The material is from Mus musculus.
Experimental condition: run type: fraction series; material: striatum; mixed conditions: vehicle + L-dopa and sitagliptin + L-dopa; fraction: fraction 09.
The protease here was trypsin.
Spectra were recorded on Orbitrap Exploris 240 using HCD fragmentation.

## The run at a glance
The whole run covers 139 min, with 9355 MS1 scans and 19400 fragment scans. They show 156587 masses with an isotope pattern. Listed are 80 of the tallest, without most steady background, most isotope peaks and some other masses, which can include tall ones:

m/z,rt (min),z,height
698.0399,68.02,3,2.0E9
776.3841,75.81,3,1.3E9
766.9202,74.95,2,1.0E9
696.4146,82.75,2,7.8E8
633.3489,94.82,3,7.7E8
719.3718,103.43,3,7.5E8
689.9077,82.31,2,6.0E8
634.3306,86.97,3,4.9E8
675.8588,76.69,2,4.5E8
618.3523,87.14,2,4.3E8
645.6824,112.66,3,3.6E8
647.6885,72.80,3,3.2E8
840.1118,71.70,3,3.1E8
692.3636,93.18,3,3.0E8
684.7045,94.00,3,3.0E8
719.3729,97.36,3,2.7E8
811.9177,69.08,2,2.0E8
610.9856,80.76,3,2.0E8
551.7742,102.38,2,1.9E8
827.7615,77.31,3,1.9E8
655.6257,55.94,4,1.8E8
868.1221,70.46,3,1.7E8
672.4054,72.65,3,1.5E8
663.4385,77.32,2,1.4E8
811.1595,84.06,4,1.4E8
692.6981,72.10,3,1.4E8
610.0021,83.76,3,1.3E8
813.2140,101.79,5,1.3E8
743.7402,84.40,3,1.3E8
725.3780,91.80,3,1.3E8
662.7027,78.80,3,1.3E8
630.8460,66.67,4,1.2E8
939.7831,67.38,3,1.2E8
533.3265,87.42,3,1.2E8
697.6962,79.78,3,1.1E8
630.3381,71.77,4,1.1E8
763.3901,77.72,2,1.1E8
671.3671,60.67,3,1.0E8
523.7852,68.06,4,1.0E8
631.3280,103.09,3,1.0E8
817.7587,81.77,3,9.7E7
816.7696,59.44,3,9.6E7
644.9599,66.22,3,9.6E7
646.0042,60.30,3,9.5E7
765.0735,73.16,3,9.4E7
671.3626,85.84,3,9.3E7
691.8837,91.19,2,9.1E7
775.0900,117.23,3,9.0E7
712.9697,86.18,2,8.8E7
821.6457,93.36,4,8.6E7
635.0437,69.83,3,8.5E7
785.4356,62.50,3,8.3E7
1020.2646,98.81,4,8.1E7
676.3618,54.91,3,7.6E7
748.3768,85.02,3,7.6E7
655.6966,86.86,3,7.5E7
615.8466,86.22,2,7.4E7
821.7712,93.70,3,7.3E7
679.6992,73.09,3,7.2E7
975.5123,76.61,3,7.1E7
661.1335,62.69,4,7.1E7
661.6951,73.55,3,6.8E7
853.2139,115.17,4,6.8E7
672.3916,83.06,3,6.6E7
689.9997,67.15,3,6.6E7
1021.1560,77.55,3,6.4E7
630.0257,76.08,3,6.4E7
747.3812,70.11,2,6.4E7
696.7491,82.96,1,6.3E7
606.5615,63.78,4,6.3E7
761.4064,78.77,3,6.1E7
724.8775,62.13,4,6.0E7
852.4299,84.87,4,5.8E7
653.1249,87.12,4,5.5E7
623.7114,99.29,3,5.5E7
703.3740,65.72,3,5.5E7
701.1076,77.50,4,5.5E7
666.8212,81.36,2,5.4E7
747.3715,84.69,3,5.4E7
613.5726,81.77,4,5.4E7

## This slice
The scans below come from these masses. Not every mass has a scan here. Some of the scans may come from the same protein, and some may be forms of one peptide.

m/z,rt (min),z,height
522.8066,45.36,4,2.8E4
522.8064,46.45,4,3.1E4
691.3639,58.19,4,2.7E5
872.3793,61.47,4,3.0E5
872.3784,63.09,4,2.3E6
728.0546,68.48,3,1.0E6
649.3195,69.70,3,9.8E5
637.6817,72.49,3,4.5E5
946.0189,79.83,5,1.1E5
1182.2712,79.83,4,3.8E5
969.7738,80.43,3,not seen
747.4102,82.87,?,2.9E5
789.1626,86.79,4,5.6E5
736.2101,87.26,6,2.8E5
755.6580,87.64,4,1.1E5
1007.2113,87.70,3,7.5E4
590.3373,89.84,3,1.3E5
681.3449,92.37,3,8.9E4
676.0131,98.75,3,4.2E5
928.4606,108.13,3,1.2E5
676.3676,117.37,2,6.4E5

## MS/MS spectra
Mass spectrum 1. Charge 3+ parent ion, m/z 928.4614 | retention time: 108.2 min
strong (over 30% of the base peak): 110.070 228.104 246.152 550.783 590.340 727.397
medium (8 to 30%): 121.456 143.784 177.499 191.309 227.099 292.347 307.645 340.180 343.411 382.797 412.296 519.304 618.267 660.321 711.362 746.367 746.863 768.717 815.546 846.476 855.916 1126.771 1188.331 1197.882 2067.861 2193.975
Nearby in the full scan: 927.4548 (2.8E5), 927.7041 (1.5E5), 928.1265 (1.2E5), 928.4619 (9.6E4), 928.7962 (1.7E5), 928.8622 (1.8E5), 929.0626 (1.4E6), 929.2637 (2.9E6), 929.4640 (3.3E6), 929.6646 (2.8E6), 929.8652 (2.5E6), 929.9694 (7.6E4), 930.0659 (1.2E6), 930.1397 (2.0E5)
Candidate: [TMT6plex]-AAFAHFPELYDFALSNVAEVDAR with an M+1 precursor
Estimated confidence: fairly high, 90%
Runners-up: none
Peak identities: y2 (246.152), y6 (660.321), b3 (519.304), b4 (590.340), b5 (727.397), b8^2 (550.783), b11^2 (746.367), int PEL (340.180), int PELYD (618.267), immonium H (110.070), b11^2 13C (746.863)

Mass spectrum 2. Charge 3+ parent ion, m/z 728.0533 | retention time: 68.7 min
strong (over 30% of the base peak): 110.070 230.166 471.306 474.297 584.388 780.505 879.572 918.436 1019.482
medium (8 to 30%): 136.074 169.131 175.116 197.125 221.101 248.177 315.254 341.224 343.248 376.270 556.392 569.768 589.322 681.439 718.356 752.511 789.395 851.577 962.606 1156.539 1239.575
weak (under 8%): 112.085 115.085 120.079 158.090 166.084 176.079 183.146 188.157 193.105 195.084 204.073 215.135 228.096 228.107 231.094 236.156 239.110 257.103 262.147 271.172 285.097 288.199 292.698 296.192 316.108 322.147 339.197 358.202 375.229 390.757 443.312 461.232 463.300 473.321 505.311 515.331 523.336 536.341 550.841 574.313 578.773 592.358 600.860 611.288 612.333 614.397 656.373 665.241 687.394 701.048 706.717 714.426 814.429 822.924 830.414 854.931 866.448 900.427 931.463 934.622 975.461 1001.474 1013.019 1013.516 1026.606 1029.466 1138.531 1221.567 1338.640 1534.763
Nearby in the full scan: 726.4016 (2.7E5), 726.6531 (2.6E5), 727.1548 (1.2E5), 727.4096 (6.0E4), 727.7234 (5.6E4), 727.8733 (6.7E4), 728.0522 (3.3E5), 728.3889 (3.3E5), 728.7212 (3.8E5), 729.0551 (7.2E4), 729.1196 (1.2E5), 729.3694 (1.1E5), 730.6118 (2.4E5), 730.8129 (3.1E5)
Candidate: [TMT6plex]-IQLPVVM[Oxidation]HTEAEDVSLR
Estimated confidence: high, 99%
Runners-up: none
Peak identities: y1 (175.116), y2 (288.199), y3 (375.229), y4 (474.297), y5 (589.322), y6 (718.356), y7 (789.395), y8 (918.436), y9 (1019.482), y10 (1156.539), y10^2 (578.773), b1 (343.248), b2 (471.306), b3 (584.388), b4 (681.439), b5 (780.505), b6 (879.572), b7 (1026.606), b13^2 (854.931), y1-NH3 (158.090), y2-NH3 (271.172), y3-NH3 (358.202), y8-H2O (900.427), y9-H2O (1001.474), y10-H2O (1138.531), y10-H2O^2 (569.768), y11-CH4SO (1239.575), y12-CH4SO (1338.640), y14-CH4SO (1534.763), b7-CH4SO (962.606), a1 (315.254), a2 (443.312), a3 (556.392), a5 (752.511), a6 (851.577), prec-CH4SO^3 (706.717), int PV-CO (169.131), int PV (197.125), int HT-H2O (221.101), int TE (231.094), int HT (239.110), int M[Oxidation]H-CO (257.103), int M[Oxidation]H (285.097), int PVV (296.192), int AED (316.108), int QLP (339.197), immonium H (110.070), immonium R-NH3 (112.085), cleaved tag (230.166)

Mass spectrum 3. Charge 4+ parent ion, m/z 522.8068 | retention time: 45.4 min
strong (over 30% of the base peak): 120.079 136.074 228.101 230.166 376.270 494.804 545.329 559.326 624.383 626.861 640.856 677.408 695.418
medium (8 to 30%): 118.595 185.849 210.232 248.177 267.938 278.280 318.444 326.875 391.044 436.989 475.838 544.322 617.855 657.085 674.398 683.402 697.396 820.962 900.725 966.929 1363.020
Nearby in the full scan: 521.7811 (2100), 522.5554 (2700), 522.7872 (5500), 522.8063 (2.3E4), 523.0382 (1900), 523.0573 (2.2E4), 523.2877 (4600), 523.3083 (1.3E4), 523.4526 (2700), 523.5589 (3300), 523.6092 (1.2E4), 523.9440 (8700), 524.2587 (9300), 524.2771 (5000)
Candidate: SK[TMT6plex]GK[TMT6plex]EEYIATFK[TMT6plex]
Estimated confidence: high, 99%
Runners-up: none
Peak identities: y1 (376.270), y3 (624.383), y4 (695.418), b5^2 (494.804), b6^2 (559.326), b7^2 (640.856), b8^2 (697.396), y4-H2O (677.408), int GK[TMT6plex]E (544.322), immonium F (120.079), immonium Y (136.074), cleaved tag (230.166)

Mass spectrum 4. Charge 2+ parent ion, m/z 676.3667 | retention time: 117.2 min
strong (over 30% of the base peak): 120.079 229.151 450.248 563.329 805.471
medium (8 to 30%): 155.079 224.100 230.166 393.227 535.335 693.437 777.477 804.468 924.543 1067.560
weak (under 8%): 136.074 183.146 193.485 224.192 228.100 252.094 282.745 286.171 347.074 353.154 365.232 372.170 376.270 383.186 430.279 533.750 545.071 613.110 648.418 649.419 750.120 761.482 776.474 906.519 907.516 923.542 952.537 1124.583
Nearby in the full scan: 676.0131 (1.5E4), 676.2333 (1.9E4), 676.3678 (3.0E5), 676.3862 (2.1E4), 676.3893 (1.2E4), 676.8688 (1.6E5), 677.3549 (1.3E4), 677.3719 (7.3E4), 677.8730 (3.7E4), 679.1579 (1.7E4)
Candidate: [TMT6plex]-YGILQFDGPL
Estimated confidence: high, 99%
Runners-up: none
Peak identities: y2 (229.151), y3 (286.171), b1 (393.227), b2 (450.248), b3 (563.329), b5 (804.468), y4-H2O (383.186), a1 (365.232), a3 (535.335), a5 (776.474), int GP (155.079), immonium F (120.079), immonium Y (136.074), cleaved tag (230.166)

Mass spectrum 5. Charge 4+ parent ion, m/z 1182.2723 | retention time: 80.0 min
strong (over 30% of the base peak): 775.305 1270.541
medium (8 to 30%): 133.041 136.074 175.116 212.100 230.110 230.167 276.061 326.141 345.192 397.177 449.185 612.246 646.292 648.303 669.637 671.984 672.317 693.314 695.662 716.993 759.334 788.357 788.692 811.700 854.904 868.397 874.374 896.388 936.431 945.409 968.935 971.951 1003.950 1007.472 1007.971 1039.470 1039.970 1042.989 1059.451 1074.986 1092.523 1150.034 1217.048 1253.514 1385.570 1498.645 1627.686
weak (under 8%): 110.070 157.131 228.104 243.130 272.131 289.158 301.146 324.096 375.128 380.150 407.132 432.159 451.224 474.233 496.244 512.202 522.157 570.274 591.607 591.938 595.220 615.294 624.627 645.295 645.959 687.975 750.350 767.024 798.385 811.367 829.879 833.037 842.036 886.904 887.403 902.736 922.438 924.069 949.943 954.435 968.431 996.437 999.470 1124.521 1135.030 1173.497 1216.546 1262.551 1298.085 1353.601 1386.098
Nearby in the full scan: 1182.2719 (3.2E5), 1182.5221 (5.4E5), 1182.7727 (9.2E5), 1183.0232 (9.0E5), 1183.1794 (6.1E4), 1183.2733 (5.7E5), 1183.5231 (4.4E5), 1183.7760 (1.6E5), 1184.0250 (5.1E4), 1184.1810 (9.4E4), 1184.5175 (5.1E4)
Candidate: [TMT6plex]-DEGNNHM[Oxidation]K[TMT6plex]EENYAAAVDC[Carbamidomethyl]YTQAIELDPNNAVYYC[Carbamidomethyl]NR
Estimated confidence: high, 99%
Runners-up: none
Peak identities: y1 (175.116), y2 (289.158), y3 (449.185), y4 (612.246), y5 (775.305), y6 (874.374), y7 (945.409), y8 (1059.451), y9 (1173.497), y10 (1270.541), y11 (1385.570), y12 (1498.645), y13 (1627.686), b1 (345.192), b2 (474.233), b4 (645.295), b5 (759.334), b6 (896.388), b10^2 (829.879), b11^2 (886.904), b11^3 (591.607), b12^2 (968.431), b12^3 (645.959), b13^2 (1003.950), b13^3 (669.637), b14^2 (1039.470), b14^3 (693.314), b15^2 (1074.986), b15^3 (716.993), b16^2 (1124.521), b17^3 (788.357), y2-NH3 (272.131), y3-NH3 (432.159), y4-NH3 (595.220), y10-NH3 (1253.514), a6 (868.397), int PN (212.100), int TQ (230.110), int IE (243.130), int DC[Carbamidomethyl] (276.061), int TQA (301.146), int C[Carbamidomethyl]Y (324.096), int PNN (326.141), int VDC[Carbamidomethyl] (375.128), int PNNA (397.177), int PNNAV (496.244), immonium H (110.070), immonium C(cam) (133.041), immonium Y (136.074), cleaved tag (230.167), b11^3 13C (591.938), b12^3 13C (646.292), b17^3 13C (788.692), b11^2 13C (887.403), b12^2 13C (968.935), b14^2 13C (1039.970)

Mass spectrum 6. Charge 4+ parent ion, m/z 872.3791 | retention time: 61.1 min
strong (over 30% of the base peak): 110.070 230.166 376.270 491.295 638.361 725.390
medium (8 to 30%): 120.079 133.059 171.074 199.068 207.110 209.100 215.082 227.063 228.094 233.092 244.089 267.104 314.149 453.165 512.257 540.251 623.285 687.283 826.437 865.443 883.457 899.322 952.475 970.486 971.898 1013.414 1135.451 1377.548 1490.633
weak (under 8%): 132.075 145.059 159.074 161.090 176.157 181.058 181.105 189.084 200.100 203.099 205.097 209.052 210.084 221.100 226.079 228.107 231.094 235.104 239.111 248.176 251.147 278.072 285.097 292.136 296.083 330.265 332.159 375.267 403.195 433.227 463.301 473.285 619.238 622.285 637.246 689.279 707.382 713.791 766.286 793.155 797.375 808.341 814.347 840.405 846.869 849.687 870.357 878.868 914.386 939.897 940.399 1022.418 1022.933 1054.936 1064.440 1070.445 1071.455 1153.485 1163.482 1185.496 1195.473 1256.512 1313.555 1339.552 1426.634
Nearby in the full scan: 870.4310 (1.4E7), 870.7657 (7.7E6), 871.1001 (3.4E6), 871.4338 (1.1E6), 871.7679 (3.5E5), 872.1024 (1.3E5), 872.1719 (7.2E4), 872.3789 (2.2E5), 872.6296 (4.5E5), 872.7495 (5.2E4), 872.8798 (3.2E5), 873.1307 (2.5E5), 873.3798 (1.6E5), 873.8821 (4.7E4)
Candidate: MTVAHM[Oxidation]WFDNQIHEADTTEDQSGTSFDK[TMT6plex]
Estimated confidence: high, 98%
Runners-up: none
Peak identities: y1 (376.270), y2 (491.295), y3 (638.361), y4 (725.390), y5 (826.437), y6 (883.457), y7 (970.486), b2 (233.092), b3 (332.159), b4 (403.195), b5 (540.251), b6 (687.283), b9 (1135.451), b11 (1377.548), b11^2 (689.279), b12 (1490.633), b13^2 (814.347), b14^2 (878.868), b15^2 (914.386), b16^2 (971.898), b17^2 (1022.418), y2-H2O (473.285), y4-H2O (707.382), y6-H2O (865.443), y6-H2O^2 (433.227), y7-H2O (952.475), y11-NH3 (1426.634), b2-H2O (215.082), b3-H2O (314.149), b6-CH4SO (623.285), b9-CH4SO (1071.455), b10-CH4SO (1185.496), b11-CH4SO (1313.555), b14-NH3^2 (870.357), b17-H2O^2 (1013.414), b18-NH3^2 (1064.440), a2 (205.097), a5 (512.257), int SG (145.059), int GT (159.074), int TS-CO (161.090), int TS-H2O (171.074), int AH-CO (181.105), int TS (189.084), int TT (203.099), int SF-CO (207.110), int AH (209.100), int TE (231.094), int SF (235.104), int HE-CO (239.111), int DQ (244.089), int IH (251.147), int HE (267.104), int HM[Oxidation] (285.097), int HEAD (453.165), immonium H (110.070), immonium F (120.079), cleaved tag (230.166)

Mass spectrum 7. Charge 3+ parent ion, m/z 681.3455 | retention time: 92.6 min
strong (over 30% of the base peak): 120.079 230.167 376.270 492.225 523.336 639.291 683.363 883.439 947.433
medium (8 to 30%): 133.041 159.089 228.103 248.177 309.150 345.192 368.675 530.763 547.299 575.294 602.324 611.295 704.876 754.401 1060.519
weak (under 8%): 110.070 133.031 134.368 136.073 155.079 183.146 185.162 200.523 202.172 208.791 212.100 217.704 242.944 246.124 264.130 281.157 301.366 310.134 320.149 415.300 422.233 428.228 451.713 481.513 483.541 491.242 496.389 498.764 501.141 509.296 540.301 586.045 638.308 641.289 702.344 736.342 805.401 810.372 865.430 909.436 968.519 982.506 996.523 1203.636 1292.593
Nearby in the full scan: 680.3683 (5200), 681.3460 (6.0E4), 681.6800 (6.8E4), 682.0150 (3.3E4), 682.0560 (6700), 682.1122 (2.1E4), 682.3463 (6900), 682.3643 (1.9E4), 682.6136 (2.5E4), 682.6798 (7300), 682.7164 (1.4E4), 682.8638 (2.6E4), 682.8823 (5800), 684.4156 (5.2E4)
Candidate: [TMT6plex]-N[Deamidated]M[Oxidation]FPPNLVEAC[Carbamidomethyl]FK[TMT6plex]
Estimated confidence: high, 99%
Runners-up: none
Peak identities: y1 (376.270), y2 (523.336), y3 (683.363), y4 (754.401), y5 (883.439), y6 (982.506), b1 (345.192), b2 (492.225), b3 (639.291), b4 (736.342), b6 (947.433), b7 (1060.519), y5-H2O (865.430), b2-CH4SO (428.228), b3-CH4SO (575.294), b7-CH4SO (996.523), a3 (611.295), int PN (212.100), int PPN (309.150), int PPNL (422.233), immonium F (120.079), immonium C(cam) (133.041), cleaved tag (230.167)

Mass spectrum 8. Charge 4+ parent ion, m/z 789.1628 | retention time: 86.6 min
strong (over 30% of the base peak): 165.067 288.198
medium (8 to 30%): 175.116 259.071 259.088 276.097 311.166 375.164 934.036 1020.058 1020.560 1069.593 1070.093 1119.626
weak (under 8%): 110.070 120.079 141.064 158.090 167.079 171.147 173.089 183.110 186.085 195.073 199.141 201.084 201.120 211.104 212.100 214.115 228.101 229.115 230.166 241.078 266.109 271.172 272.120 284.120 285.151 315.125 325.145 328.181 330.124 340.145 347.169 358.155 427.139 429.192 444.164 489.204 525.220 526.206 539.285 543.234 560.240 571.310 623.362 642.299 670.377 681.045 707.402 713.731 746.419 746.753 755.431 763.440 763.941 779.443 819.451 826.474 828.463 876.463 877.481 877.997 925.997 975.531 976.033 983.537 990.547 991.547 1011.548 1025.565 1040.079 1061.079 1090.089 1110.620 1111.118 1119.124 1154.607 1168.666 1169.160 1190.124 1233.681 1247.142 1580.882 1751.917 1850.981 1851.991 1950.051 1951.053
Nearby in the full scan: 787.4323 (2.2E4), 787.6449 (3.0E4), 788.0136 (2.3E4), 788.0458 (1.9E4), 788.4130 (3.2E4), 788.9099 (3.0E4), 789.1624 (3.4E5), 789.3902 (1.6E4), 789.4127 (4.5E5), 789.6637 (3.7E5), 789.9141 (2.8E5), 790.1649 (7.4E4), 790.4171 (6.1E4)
Candidate: M[Oxidation]QVNAEEVVVGDLVEIK[TMT6plex]GGDRVPADLR
Estimated confidence: high, 99%
Runners-up: none
Peak identities: y1 (175.116), y2 (288.198), y5 (571.310), y6 (670.377), y7 (826.474), y12^2 (763.440), y15^2 (934.036), y16^2 (991.547), y17^2 (1020.058), y18^2 (1069.593), y19^2 (1119.124), y19^3 (746.419), y20^2 (1168.666), y20^3 (779.443), b2 (276.097), b3 (375.164), b4 (489.204), b5 (560.240), y1-NH3 (158.090), y2-NH3 (271.172), y13-NH3^2 (819.451), y17-NH3^2 (1011.548), y18-NH3^2 (1061.079), y19-NH3^2 (1110.620), b2-CH4SO (212.100), b2-NH3 (259.071), b3-CH4SO (311.166), a3 (347.169), int VV-CO (171.147), int AE-CO (173.089), int NA (186.085), int VV (199.141), int AE (201.084), int EV-CO (201.120), int EV-H2O (211.104), int VN (214.115), int EV (229.115), int EE-H2O (241.078), int EE (259.088), int VGD (272.120), int PAD (284.120), int VNA (285.151), int NAE (315.125), int EVV (328.181), int AEE (330.124), int EEV-H2O (340.145), int EEV (358.155), int AEEV (429.192), int NAEE (444.164), cleaved tag (230.166), y19^3 13C (746.753), y12^2 13C (763.941), y17^2 13C (1020.560), y18^2 13C (1070.093), y19-NH3^2 13C (1111.118), y20^2 13C (1169.160)

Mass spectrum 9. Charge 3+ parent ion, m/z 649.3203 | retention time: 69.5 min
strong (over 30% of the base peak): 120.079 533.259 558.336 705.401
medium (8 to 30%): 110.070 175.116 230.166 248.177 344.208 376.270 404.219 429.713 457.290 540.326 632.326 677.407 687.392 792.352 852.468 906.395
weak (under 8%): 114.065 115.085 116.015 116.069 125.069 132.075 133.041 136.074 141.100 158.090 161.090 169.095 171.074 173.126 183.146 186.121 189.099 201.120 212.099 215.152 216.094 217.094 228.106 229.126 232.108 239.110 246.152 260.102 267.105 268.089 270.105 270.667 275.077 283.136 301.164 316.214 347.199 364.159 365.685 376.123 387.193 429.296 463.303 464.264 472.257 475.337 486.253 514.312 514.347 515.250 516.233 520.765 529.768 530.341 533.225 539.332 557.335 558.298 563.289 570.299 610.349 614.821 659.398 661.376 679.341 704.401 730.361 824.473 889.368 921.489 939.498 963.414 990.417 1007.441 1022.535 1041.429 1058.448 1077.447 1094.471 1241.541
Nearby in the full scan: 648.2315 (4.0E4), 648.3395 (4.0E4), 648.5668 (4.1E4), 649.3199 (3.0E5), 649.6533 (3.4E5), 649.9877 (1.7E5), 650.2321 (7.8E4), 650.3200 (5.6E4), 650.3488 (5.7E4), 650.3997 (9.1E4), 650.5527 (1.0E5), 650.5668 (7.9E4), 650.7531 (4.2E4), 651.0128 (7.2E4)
Candidate: [TMT6plex]-NITFFSTNC[Carbamidomethyl]VEGTAR
Estimated confidence: high, 99%
Runners-up: none
Peak identities: y1 (175.116), y2 (246.152), y3 (347.199), y4 (404.219), y5 (533.259), y6 (632.326), y7 (792.352), y8 (906.395), y9 (1007.441), y10 (1094.471), y11 (1241.541), b1 (344.208), b2 (457.290), b3 (558.336), b4 (705.401), b5 (852.468), b6 (939.498), y1-NH3 (158.090), y2-NH3 (229.126), y4-NH3 (387.193), y5-H2O (515.250), y5-NH3 (516.233), y8-NH3 (889.368), y9-NH3 (990.417), y10-NH3 (1077.447), b3-H2O (540.326), b4-H2O (687.392), b6-H2O (921.489), b7-H2O (1022.535), a1 (316.214), a2 (429.296), a3 (530.341), a4 (677.407), a5 (824.473), int TN (216.094), int C[Carbamidomethyl]V-CO (232.108), int C[Carbamidomethyl]V (260.102), int NC[Carbamidomethyl] (275.077), int TNC[Carbamidomethyl] (376.123), immonium F (120.079), immonium C(cam) (133.041), cleaved tag (230.166)

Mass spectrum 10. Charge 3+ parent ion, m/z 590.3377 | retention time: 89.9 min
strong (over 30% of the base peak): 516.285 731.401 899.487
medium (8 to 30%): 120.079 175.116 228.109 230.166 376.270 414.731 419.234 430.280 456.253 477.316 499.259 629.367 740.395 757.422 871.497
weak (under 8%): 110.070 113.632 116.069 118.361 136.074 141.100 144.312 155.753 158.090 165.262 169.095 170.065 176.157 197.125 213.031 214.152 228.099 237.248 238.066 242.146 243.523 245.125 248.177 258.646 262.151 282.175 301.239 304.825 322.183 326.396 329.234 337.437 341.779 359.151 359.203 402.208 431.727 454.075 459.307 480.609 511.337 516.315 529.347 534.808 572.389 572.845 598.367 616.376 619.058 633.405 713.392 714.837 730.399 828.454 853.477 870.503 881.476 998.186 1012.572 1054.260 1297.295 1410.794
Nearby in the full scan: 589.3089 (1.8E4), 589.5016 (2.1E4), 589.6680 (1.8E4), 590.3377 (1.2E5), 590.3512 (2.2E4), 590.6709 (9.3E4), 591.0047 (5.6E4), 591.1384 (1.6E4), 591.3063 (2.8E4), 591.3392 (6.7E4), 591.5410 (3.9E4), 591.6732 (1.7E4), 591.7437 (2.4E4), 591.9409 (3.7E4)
Candidate: [TMT6plex]-VTVSDPALQIPPFR
Estimated confidence: high, 99%
Runners-up: none
Peak identities: y1 (175.116), y2 (322.183), y3 (419.234), y4 (516.285), y4^2 (258.646), y5 (629.367), y6 (757.422), y7 (870.503), b1 (329.234), b2 (430.280), b3 (529.347), b4 (616.376), b5 (731.401), b6 (828.454), b7 (899.487), b8 (1012.572), y1-NH3 (158.090), y3-NH3 (402.208), y4-NH3 (499.259), y6-NH3 (740.395), y7-NH3 (853.477), b3-H2O (511.337), b4-H2O (598.367), b5-H2O (713.392), b7-H2O (881.476), a1 (301.239), a7 (871.497), int PA-CO (141.100), int PA (169.095), int LQ-CO (214.152), int LQ (242.146), int PF (245.125), int PAL (282.175), immonium F (120.079), cleaved tag (230.166)

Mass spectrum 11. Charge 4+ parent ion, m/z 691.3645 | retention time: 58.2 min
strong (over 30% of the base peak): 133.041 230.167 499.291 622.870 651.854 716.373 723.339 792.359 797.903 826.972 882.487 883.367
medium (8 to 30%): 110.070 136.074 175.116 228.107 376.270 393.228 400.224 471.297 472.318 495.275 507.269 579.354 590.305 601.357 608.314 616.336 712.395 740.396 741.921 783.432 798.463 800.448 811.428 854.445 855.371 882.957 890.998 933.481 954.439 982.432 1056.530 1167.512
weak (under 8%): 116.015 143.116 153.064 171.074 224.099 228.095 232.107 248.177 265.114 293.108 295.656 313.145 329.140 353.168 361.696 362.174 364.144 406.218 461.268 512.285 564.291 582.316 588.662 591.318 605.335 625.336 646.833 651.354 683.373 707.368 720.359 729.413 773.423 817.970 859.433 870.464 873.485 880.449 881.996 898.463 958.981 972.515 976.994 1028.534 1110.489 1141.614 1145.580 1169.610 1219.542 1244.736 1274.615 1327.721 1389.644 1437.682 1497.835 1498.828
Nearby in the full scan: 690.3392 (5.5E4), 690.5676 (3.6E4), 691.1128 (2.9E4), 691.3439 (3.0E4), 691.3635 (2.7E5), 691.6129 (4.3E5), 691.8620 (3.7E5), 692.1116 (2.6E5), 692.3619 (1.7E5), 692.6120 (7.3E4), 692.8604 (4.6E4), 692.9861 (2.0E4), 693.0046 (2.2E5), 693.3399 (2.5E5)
Candidate: [TMT6plex]-YNTDC[Carbamidomethyl]VQGLTHSK[TMT6plex]AQEILAR
Estimated confidence: high, 99%
Runners-up: none
Peak identities: y1 (175.116), y4 (472.318), y5 (601.357), y6 (729.413), y7 (800.448), y8^2 (579.354), y9 (1244.736), y9^2 (622.870), y10^3 (461.268), y11^2 (741.921), y12^2 (798.463), y13^2 (826.972), y14^2 (890.998), b1 (393.228), b2 (507.269), b3 (608.314), b4 (723.339), b5 (883.367), b6 (982.432), b7 (1110.489), b8 (1167.512), y13-H2O^2 (817.970), y14-H2O^2 (881.996), y14-NH3^2 (882.487), b3-H2O (590.305), a5 (855.371), a6 (954.439), int AQE (329.140), immonium H (110.070), immonium C(cam) (133.041), immonium Y (136.074), cleaved tag (230.167)

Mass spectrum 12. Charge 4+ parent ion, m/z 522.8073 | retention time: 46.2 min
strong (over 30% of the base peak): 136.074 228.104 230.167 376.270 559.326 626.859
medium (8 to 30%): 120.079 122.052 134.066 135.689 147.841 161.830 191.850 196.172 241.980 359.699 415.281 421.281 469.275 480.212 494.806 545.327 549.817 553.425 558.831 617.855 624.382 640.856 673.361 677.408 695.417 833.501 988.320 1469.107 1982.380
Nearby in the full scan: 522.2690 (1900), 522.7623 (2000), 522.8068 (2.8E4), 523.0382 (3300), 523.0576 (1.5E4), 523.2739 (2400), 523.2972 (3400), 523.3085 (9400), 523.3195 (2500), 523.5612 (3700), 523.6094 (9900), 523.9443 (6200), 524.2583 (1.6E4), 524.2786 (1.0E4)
The same precursor as scan 3. The peaks in common include that scan's b5^2, b6^2, b7^2, y1, y3 and y4.
Candidate: SK[TMT6plex]GK[TMT6plex]EEYIATFK[TMT6plex]
Estimated confidence: high, 99%
Runners-up: none
Peak identities: y1 (376.270), y3 (624.382), y4 (695.417), b5^2 (494.806), b6^2 (559.326), b7^2 (640.856), y4-H2O (677.408), b4-H2O^2 (421.281), int K[TMT6plex]G (415.281), int GK[TMT6plex]EE (673.361), immonium F (120.079), immonium Y (136.074), cleaved tag (230.167)

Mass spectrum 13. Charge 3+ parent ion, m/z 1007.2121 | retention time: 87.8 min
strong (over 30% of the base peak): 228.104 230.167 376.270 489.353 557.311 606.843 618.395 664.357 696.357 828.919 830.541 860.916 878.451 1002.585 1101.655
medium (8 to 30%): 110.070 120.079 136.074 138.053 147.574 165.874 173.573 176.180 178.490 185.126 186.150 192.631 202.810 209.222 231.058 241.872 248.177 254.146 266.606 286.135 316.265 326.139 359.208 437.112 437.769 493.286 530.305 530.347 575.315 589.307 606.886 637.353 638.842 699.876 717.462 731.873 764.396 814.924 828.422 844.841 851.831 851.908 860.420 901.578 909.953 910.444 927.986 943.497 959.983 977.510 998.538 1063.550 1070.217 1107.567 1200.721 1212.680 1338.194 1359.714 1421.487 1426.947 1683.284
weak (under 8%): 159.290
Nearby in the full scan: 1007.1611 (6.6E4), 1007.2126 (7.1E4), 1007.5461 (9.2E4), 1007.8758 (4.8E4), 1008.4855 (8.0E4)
Candidate: [TMT6plex]-EGEK[TMT6plex]M[Oxidation]QVN[Deamidated]AEEVVVGDLVEIK[TMT6plex]
Estimated confidence: high, 98%
Runners-up: none
Peak identities: y1 (376.270), y2 (489.353), y3 (618.395), y4 (717.462), y5 (830.541), y7 (1002.585), y8 (1101.655), y9 (1200.721), b1 (359.208), b6^2 (589.307), b7^2 (638.842), b8^2 (696.357), b9^2 (731.873), b11^2 (860.916), b12^2 (910.444), b13^2 (959.983), y7-NH3^2 (493.286), y16-NH3^2 (977.510), b7-CH4SO (1212.680), b11-H2O^2 (851.908), int VN[Deamidated]A (286.135), cleaved tag (230.167)

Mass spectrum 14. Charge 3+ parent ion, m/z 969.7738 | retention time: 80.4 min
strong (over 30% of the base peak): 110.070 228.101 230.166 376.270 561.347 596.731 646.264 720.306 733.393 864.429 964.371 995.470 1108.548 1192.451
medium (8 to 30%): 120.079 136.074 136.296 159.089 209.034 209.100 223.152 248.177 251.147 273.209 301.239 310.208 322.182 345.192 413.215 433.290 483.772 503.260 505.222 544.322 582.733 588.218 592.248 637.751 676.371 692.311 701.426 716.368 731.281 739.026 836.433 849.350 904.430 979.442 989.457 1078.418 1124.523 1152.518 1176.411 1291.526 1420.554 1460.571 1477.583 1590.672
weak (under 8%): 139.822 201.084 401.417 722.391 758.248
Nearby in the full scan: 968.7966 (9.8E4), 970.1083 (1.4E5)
Candidate: [TMT6plex]-DC[Carbamidomethyl]SQEDNNVEGLAHLMMGDQGK[TMT6plex] with an M+1 precursor
Estimated confidence: high, 99%
Runners-up: none
Peak identities: y1 (376.270), y2 (433.290), y3 (561.347), y4 (676.371), y5 (733.393), y6 (864.429), y7 (995.470), y8 (1108.548), b1 (345.192), b2 (505.222), b3 (592.248), b4 (720.306), b5 (849.350), b6 (964.371), b7 (1078.418), b8 (1192.451), b9 (1291.526), b10 (1420.554), b11 (1477.583), b12 (1590.672), y3-NH3 (544.322), y5-NH3 (716.368), b11-NH3 (1460.571), a4 (692.311), int AH (209.100), int HL-CO (223.152), int HL (251.147), int LAH (322.182), immonium H (110.070), cleaved tag (230.166)

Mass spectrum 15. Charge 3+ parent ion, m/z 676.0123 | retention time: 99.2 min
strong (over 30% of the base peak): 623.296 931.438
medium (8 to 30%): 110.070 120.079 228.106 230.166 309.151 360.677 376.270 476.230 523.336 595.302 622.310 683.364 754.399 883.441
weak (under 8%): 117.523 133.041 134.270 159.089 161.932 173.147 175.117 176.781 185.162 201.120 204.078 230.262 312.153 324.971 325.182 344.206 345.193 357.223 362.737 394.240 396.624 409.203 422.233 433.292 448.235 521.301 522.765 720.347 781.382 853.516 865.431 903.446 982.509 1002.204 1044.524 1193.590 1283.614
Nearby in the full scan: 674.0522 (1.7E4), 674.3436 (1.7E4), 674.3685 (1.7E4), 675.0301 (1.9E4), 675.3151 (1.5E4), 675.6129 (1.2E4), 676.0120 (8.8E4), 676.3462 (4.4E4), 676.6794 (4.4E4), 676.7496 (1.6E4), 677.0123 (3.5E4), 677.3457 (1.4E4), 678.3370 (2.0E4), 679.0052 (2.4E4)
Relative to scan 7, this peptide measures about 16.00 Da lighter. Recurring here: that scan's b1, y1, y2, y3, y4, y5 and y6. Moved by the same mass: that scan's b2 to 476.230, b3 to 623.296, b4 to 720.347, b6 to 931.438, b7 to 1044.524.
Candidate: [TMT6plex]-N[Deamidated]MFPPNLVEAC[Carbamidomethyl]FK[TMT6plex]
Estimated confidence: high, 98%
Runners-up: none
Peak identities: y1 (376.270), y2 (523.336), y3 (683.364), y4 (754.399), y5 (883.441), y6 (982.509), b1 (345.193), b2 (476.230), b3 (623.296), b4 (720.347), b6 (931.438), b7 (1044.524), y5-H2O (865.431), a2 (448.235), a3 (595.302), a6 (903.446), int PPN (309.151), int PNL (325.182), int PPNL (422.233), int PPNLV (521.301), immonium F (120.079), immonium C(cam) (133.041), cleaved tag (230.166)

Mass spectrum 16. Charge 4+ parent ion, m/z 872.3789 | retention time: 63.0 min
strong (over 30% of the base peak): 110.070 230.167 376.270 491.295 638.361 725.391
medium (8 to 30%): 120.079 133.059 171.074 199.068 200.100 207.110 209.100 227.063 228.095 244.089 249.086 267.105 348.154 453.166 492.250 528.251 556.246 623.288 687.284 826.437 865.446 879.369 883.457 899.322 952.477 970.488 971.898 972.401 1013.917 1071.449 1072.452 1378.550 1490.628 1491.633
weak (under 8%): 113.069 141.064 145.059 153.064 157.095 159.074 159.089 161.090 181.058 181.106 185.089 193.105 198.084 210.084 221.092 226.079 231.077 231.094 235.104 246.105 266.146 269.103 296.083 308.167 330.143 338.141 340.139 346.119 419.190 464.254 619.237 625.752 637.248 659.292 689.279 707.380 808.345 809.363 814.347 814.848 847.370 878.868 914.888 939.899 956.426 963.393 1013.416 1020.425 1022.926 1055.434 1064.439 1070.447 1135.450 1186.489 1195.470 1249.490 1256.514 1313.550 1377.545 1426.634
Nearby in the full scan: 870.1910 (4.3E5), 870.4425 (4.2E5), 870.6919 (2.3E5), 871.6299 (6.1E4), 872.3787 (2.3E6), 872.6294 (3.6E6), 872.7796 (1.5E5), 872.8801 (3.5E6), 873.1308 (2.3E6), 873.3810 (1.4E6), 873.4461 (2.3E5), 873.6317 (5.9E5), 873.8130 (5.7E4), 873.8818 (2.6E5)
The same precursor as scan 6, but 2 min later. A modification may sit on another residue here, which would move the fragments between the two sites. The peaks in common include scan 6's b16^2, y1, y2, y3, y4, y5, y6 and y7.
Candidate: M[Oxidation]TVAHMWFDNQIHEADTTEDQSGTSFDK[TMT6plex]
Estimated confidence: high, 99%
Runners-up: none
Peak identities: y1 (376.270), y2 (491.295), y3 (638.361), y4 (725.391), y5 (826.437), y6 (883.457), y7 (970.488), b2 (249.086), b3 (348.154), b4 (419.190), b5 (556.246), b6 (687.284), b8 (1020.425), b9 (1135.450), b10 (1249.490), b11 (1377.545), b11^2 (689.279), b12 (1490.628), b13^2 (814.347), b14^2 (878.868), b16^2 (971.898), y4-H2O (707.380), y6-H2O (865.446), y7-H2O (952.477), y11-NH3 (1426.634), b2-CH4SO (185.089), b2-H2O (231.077), b3-H2O (330.143), b5-CH4SO (492.250), b6-CH4SO (623.288), b7-CH4SO (809.363), b8-CH4SO (956.426), b9-CH4SO (1071.449), b11-CH4SO (1313.550), b16-NH3^2 (963.393), b17-H2O^2 (1013.416), b17-NH3^2 (1013.917), b18-NH3^2 (1064.439), a2 (221.092), a5 (528.251), a6 (659.292), int GT-H2O (141.064), int SG (145.059), int GT (159.074), int AH-CO (181.106), int SF-CO (207.110), int AH (209.100), int SGT-H2O (228.095), int TE (231.094), int SF (235.104), int DQ (244.089), int SGT (246.105), int HE (267.105), int HM (269.103), int VAH (308.167), int HEA (338.141), int AHM (340.139), int TED (346.119), int HEAD (453.166), immonium H (110.070), immonium F (120.079), immonium W (159.089), cleaved tag (230.167), b13^2 13C (814.848), b14^2 13C (879.369), b16^2 13C (972.401), b9-CH4SO 13C (1072.452), b11 13C (1378.550), b12 13C (1491.633)

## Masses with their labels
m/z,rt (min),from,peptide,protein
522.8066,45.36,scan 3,SK[TMT6plex]GK[TMT6plex]EEYIATFK[TMT6plex],Nrxn1
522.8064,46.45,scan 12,SK[TMT6plex]GK[TMT6plex]EEYIATFK[TMT6plex],Nrxn1
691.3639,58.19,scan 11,[TMT6plex]-YNTDC[Carbamidomethyl]VQGLTHSK[TMT6plex]AQEILAR,Atp1a3
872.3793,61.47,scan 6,MTVAHM[Oxidation]WFDNQIHEADTTEDQSGTSFDK[TMT6plex],Atp1a3
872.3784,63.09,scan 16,M[Oxidation]TVAHMWFDNQIHEADTTEDQSGTSFDK[TMT6plex],Atp1a3
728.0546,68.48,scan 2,[TMT6plex]-IQLPVVM[Oxidation]HTEAEDVSLR,Nrxn1
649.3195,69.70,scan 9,[TMT6plex]-NITFFSTNC[Carbamidomethyl]VEGTAR,Atp1a3
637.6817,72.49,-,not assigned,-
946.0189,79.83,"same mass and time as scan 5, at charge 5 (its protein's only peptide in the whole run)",[TMT6plex]-DEGNNHM[Oxidation]K[TMT6plex]EENYAAAVDC[Carbamidomethyl]YTQAIELDPNNAVYYC[Carbamidomethyl]NR,Sgtb (rests on one peptide)
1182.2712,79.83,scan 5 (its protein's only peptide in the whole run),[TMT6plex]-DEGNNHM[Oxidation]K[TMT6plex]EENYAAAVDC[Carbamidomethyl]YTQAIELDPNNAVYYC[Carbamidomethyl]NR,Sgtb (rests on one peptide)
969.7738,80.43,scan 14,[TMT6plex]-DC[Carbamidomethyl]SQEDNNVEGLAHLMMGDQGK[TMT6plex] with an M+1 precursor,Nrxn1
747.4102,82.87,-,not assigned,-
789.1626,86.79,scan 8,M[Oxidation]QVNAEEVVVGDLVEIK[TMT6plex]GGDRVPADLR,Atp1a3
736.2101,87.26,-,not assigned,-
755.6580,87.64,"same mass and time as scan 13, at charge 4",[TMT6plex]-EGEK[TMT6plex]M[Oxidation]QVN[Deamidated]AEEVVVGDLVEIK[TMT6plex],Atp1a3
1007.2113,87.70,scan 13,[TMT6plex]-EGEK[TMT6plex]M[Oxidation]QVN[Deamidated]AEEVVVGDLVEIK[TMT6plex],Atp1a3
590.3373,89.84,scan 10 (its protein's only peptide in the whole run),[TMT6plex]-VTVSDPALQIPPFR,Aqr (rests on one peptide)
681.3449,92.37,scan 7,[TMT6plex]-N[Deamidated]M[Oxidation]FPPNLVEAC[Carbamidomethyl]FK[TMT6plex],Slc1a3 (or a close relative)
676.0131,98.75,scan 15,[TMT6plex]-N[Deamidated]MFPPNLVEAC[Carbamidomethyl]FK[TMT6plex],Slc1a3 (or a close relative)
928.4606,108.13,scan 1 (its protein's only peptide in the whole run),[TMT6plex]-AAFAHFPELYDFALSNVAEVDAR with an M+1 precursor,Aqr (rests on one peptide)
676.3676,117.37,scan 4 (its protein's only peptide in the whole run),[TMT6plex]-YGILQFDGPL,Armt1 (rests on one peptide)

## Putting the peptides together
- Scans 1 and 10: 2 peptides of RNA helicase aquarius (Aqr, Q8CFQ3). These scans cover residues 340-362 and 735-748 of its 1481 residues.
- Scans 2, 3, 12 and 14: 3 peptides of Neurexin-1 (Nrxn1, Q9CS84). These scans cover residues 254-287 and 736-752 of its 1514 residues.
- Scans 6, 8, 9, 11, 13 and 16: 5 peptides of Sodium/potassium-transporting ATPase subunit alpha-3 (Atp1a3, Q6PIC6). These scans cover residues 45-64, 164-194, 231-245 and 376-403 of its 1013 residues.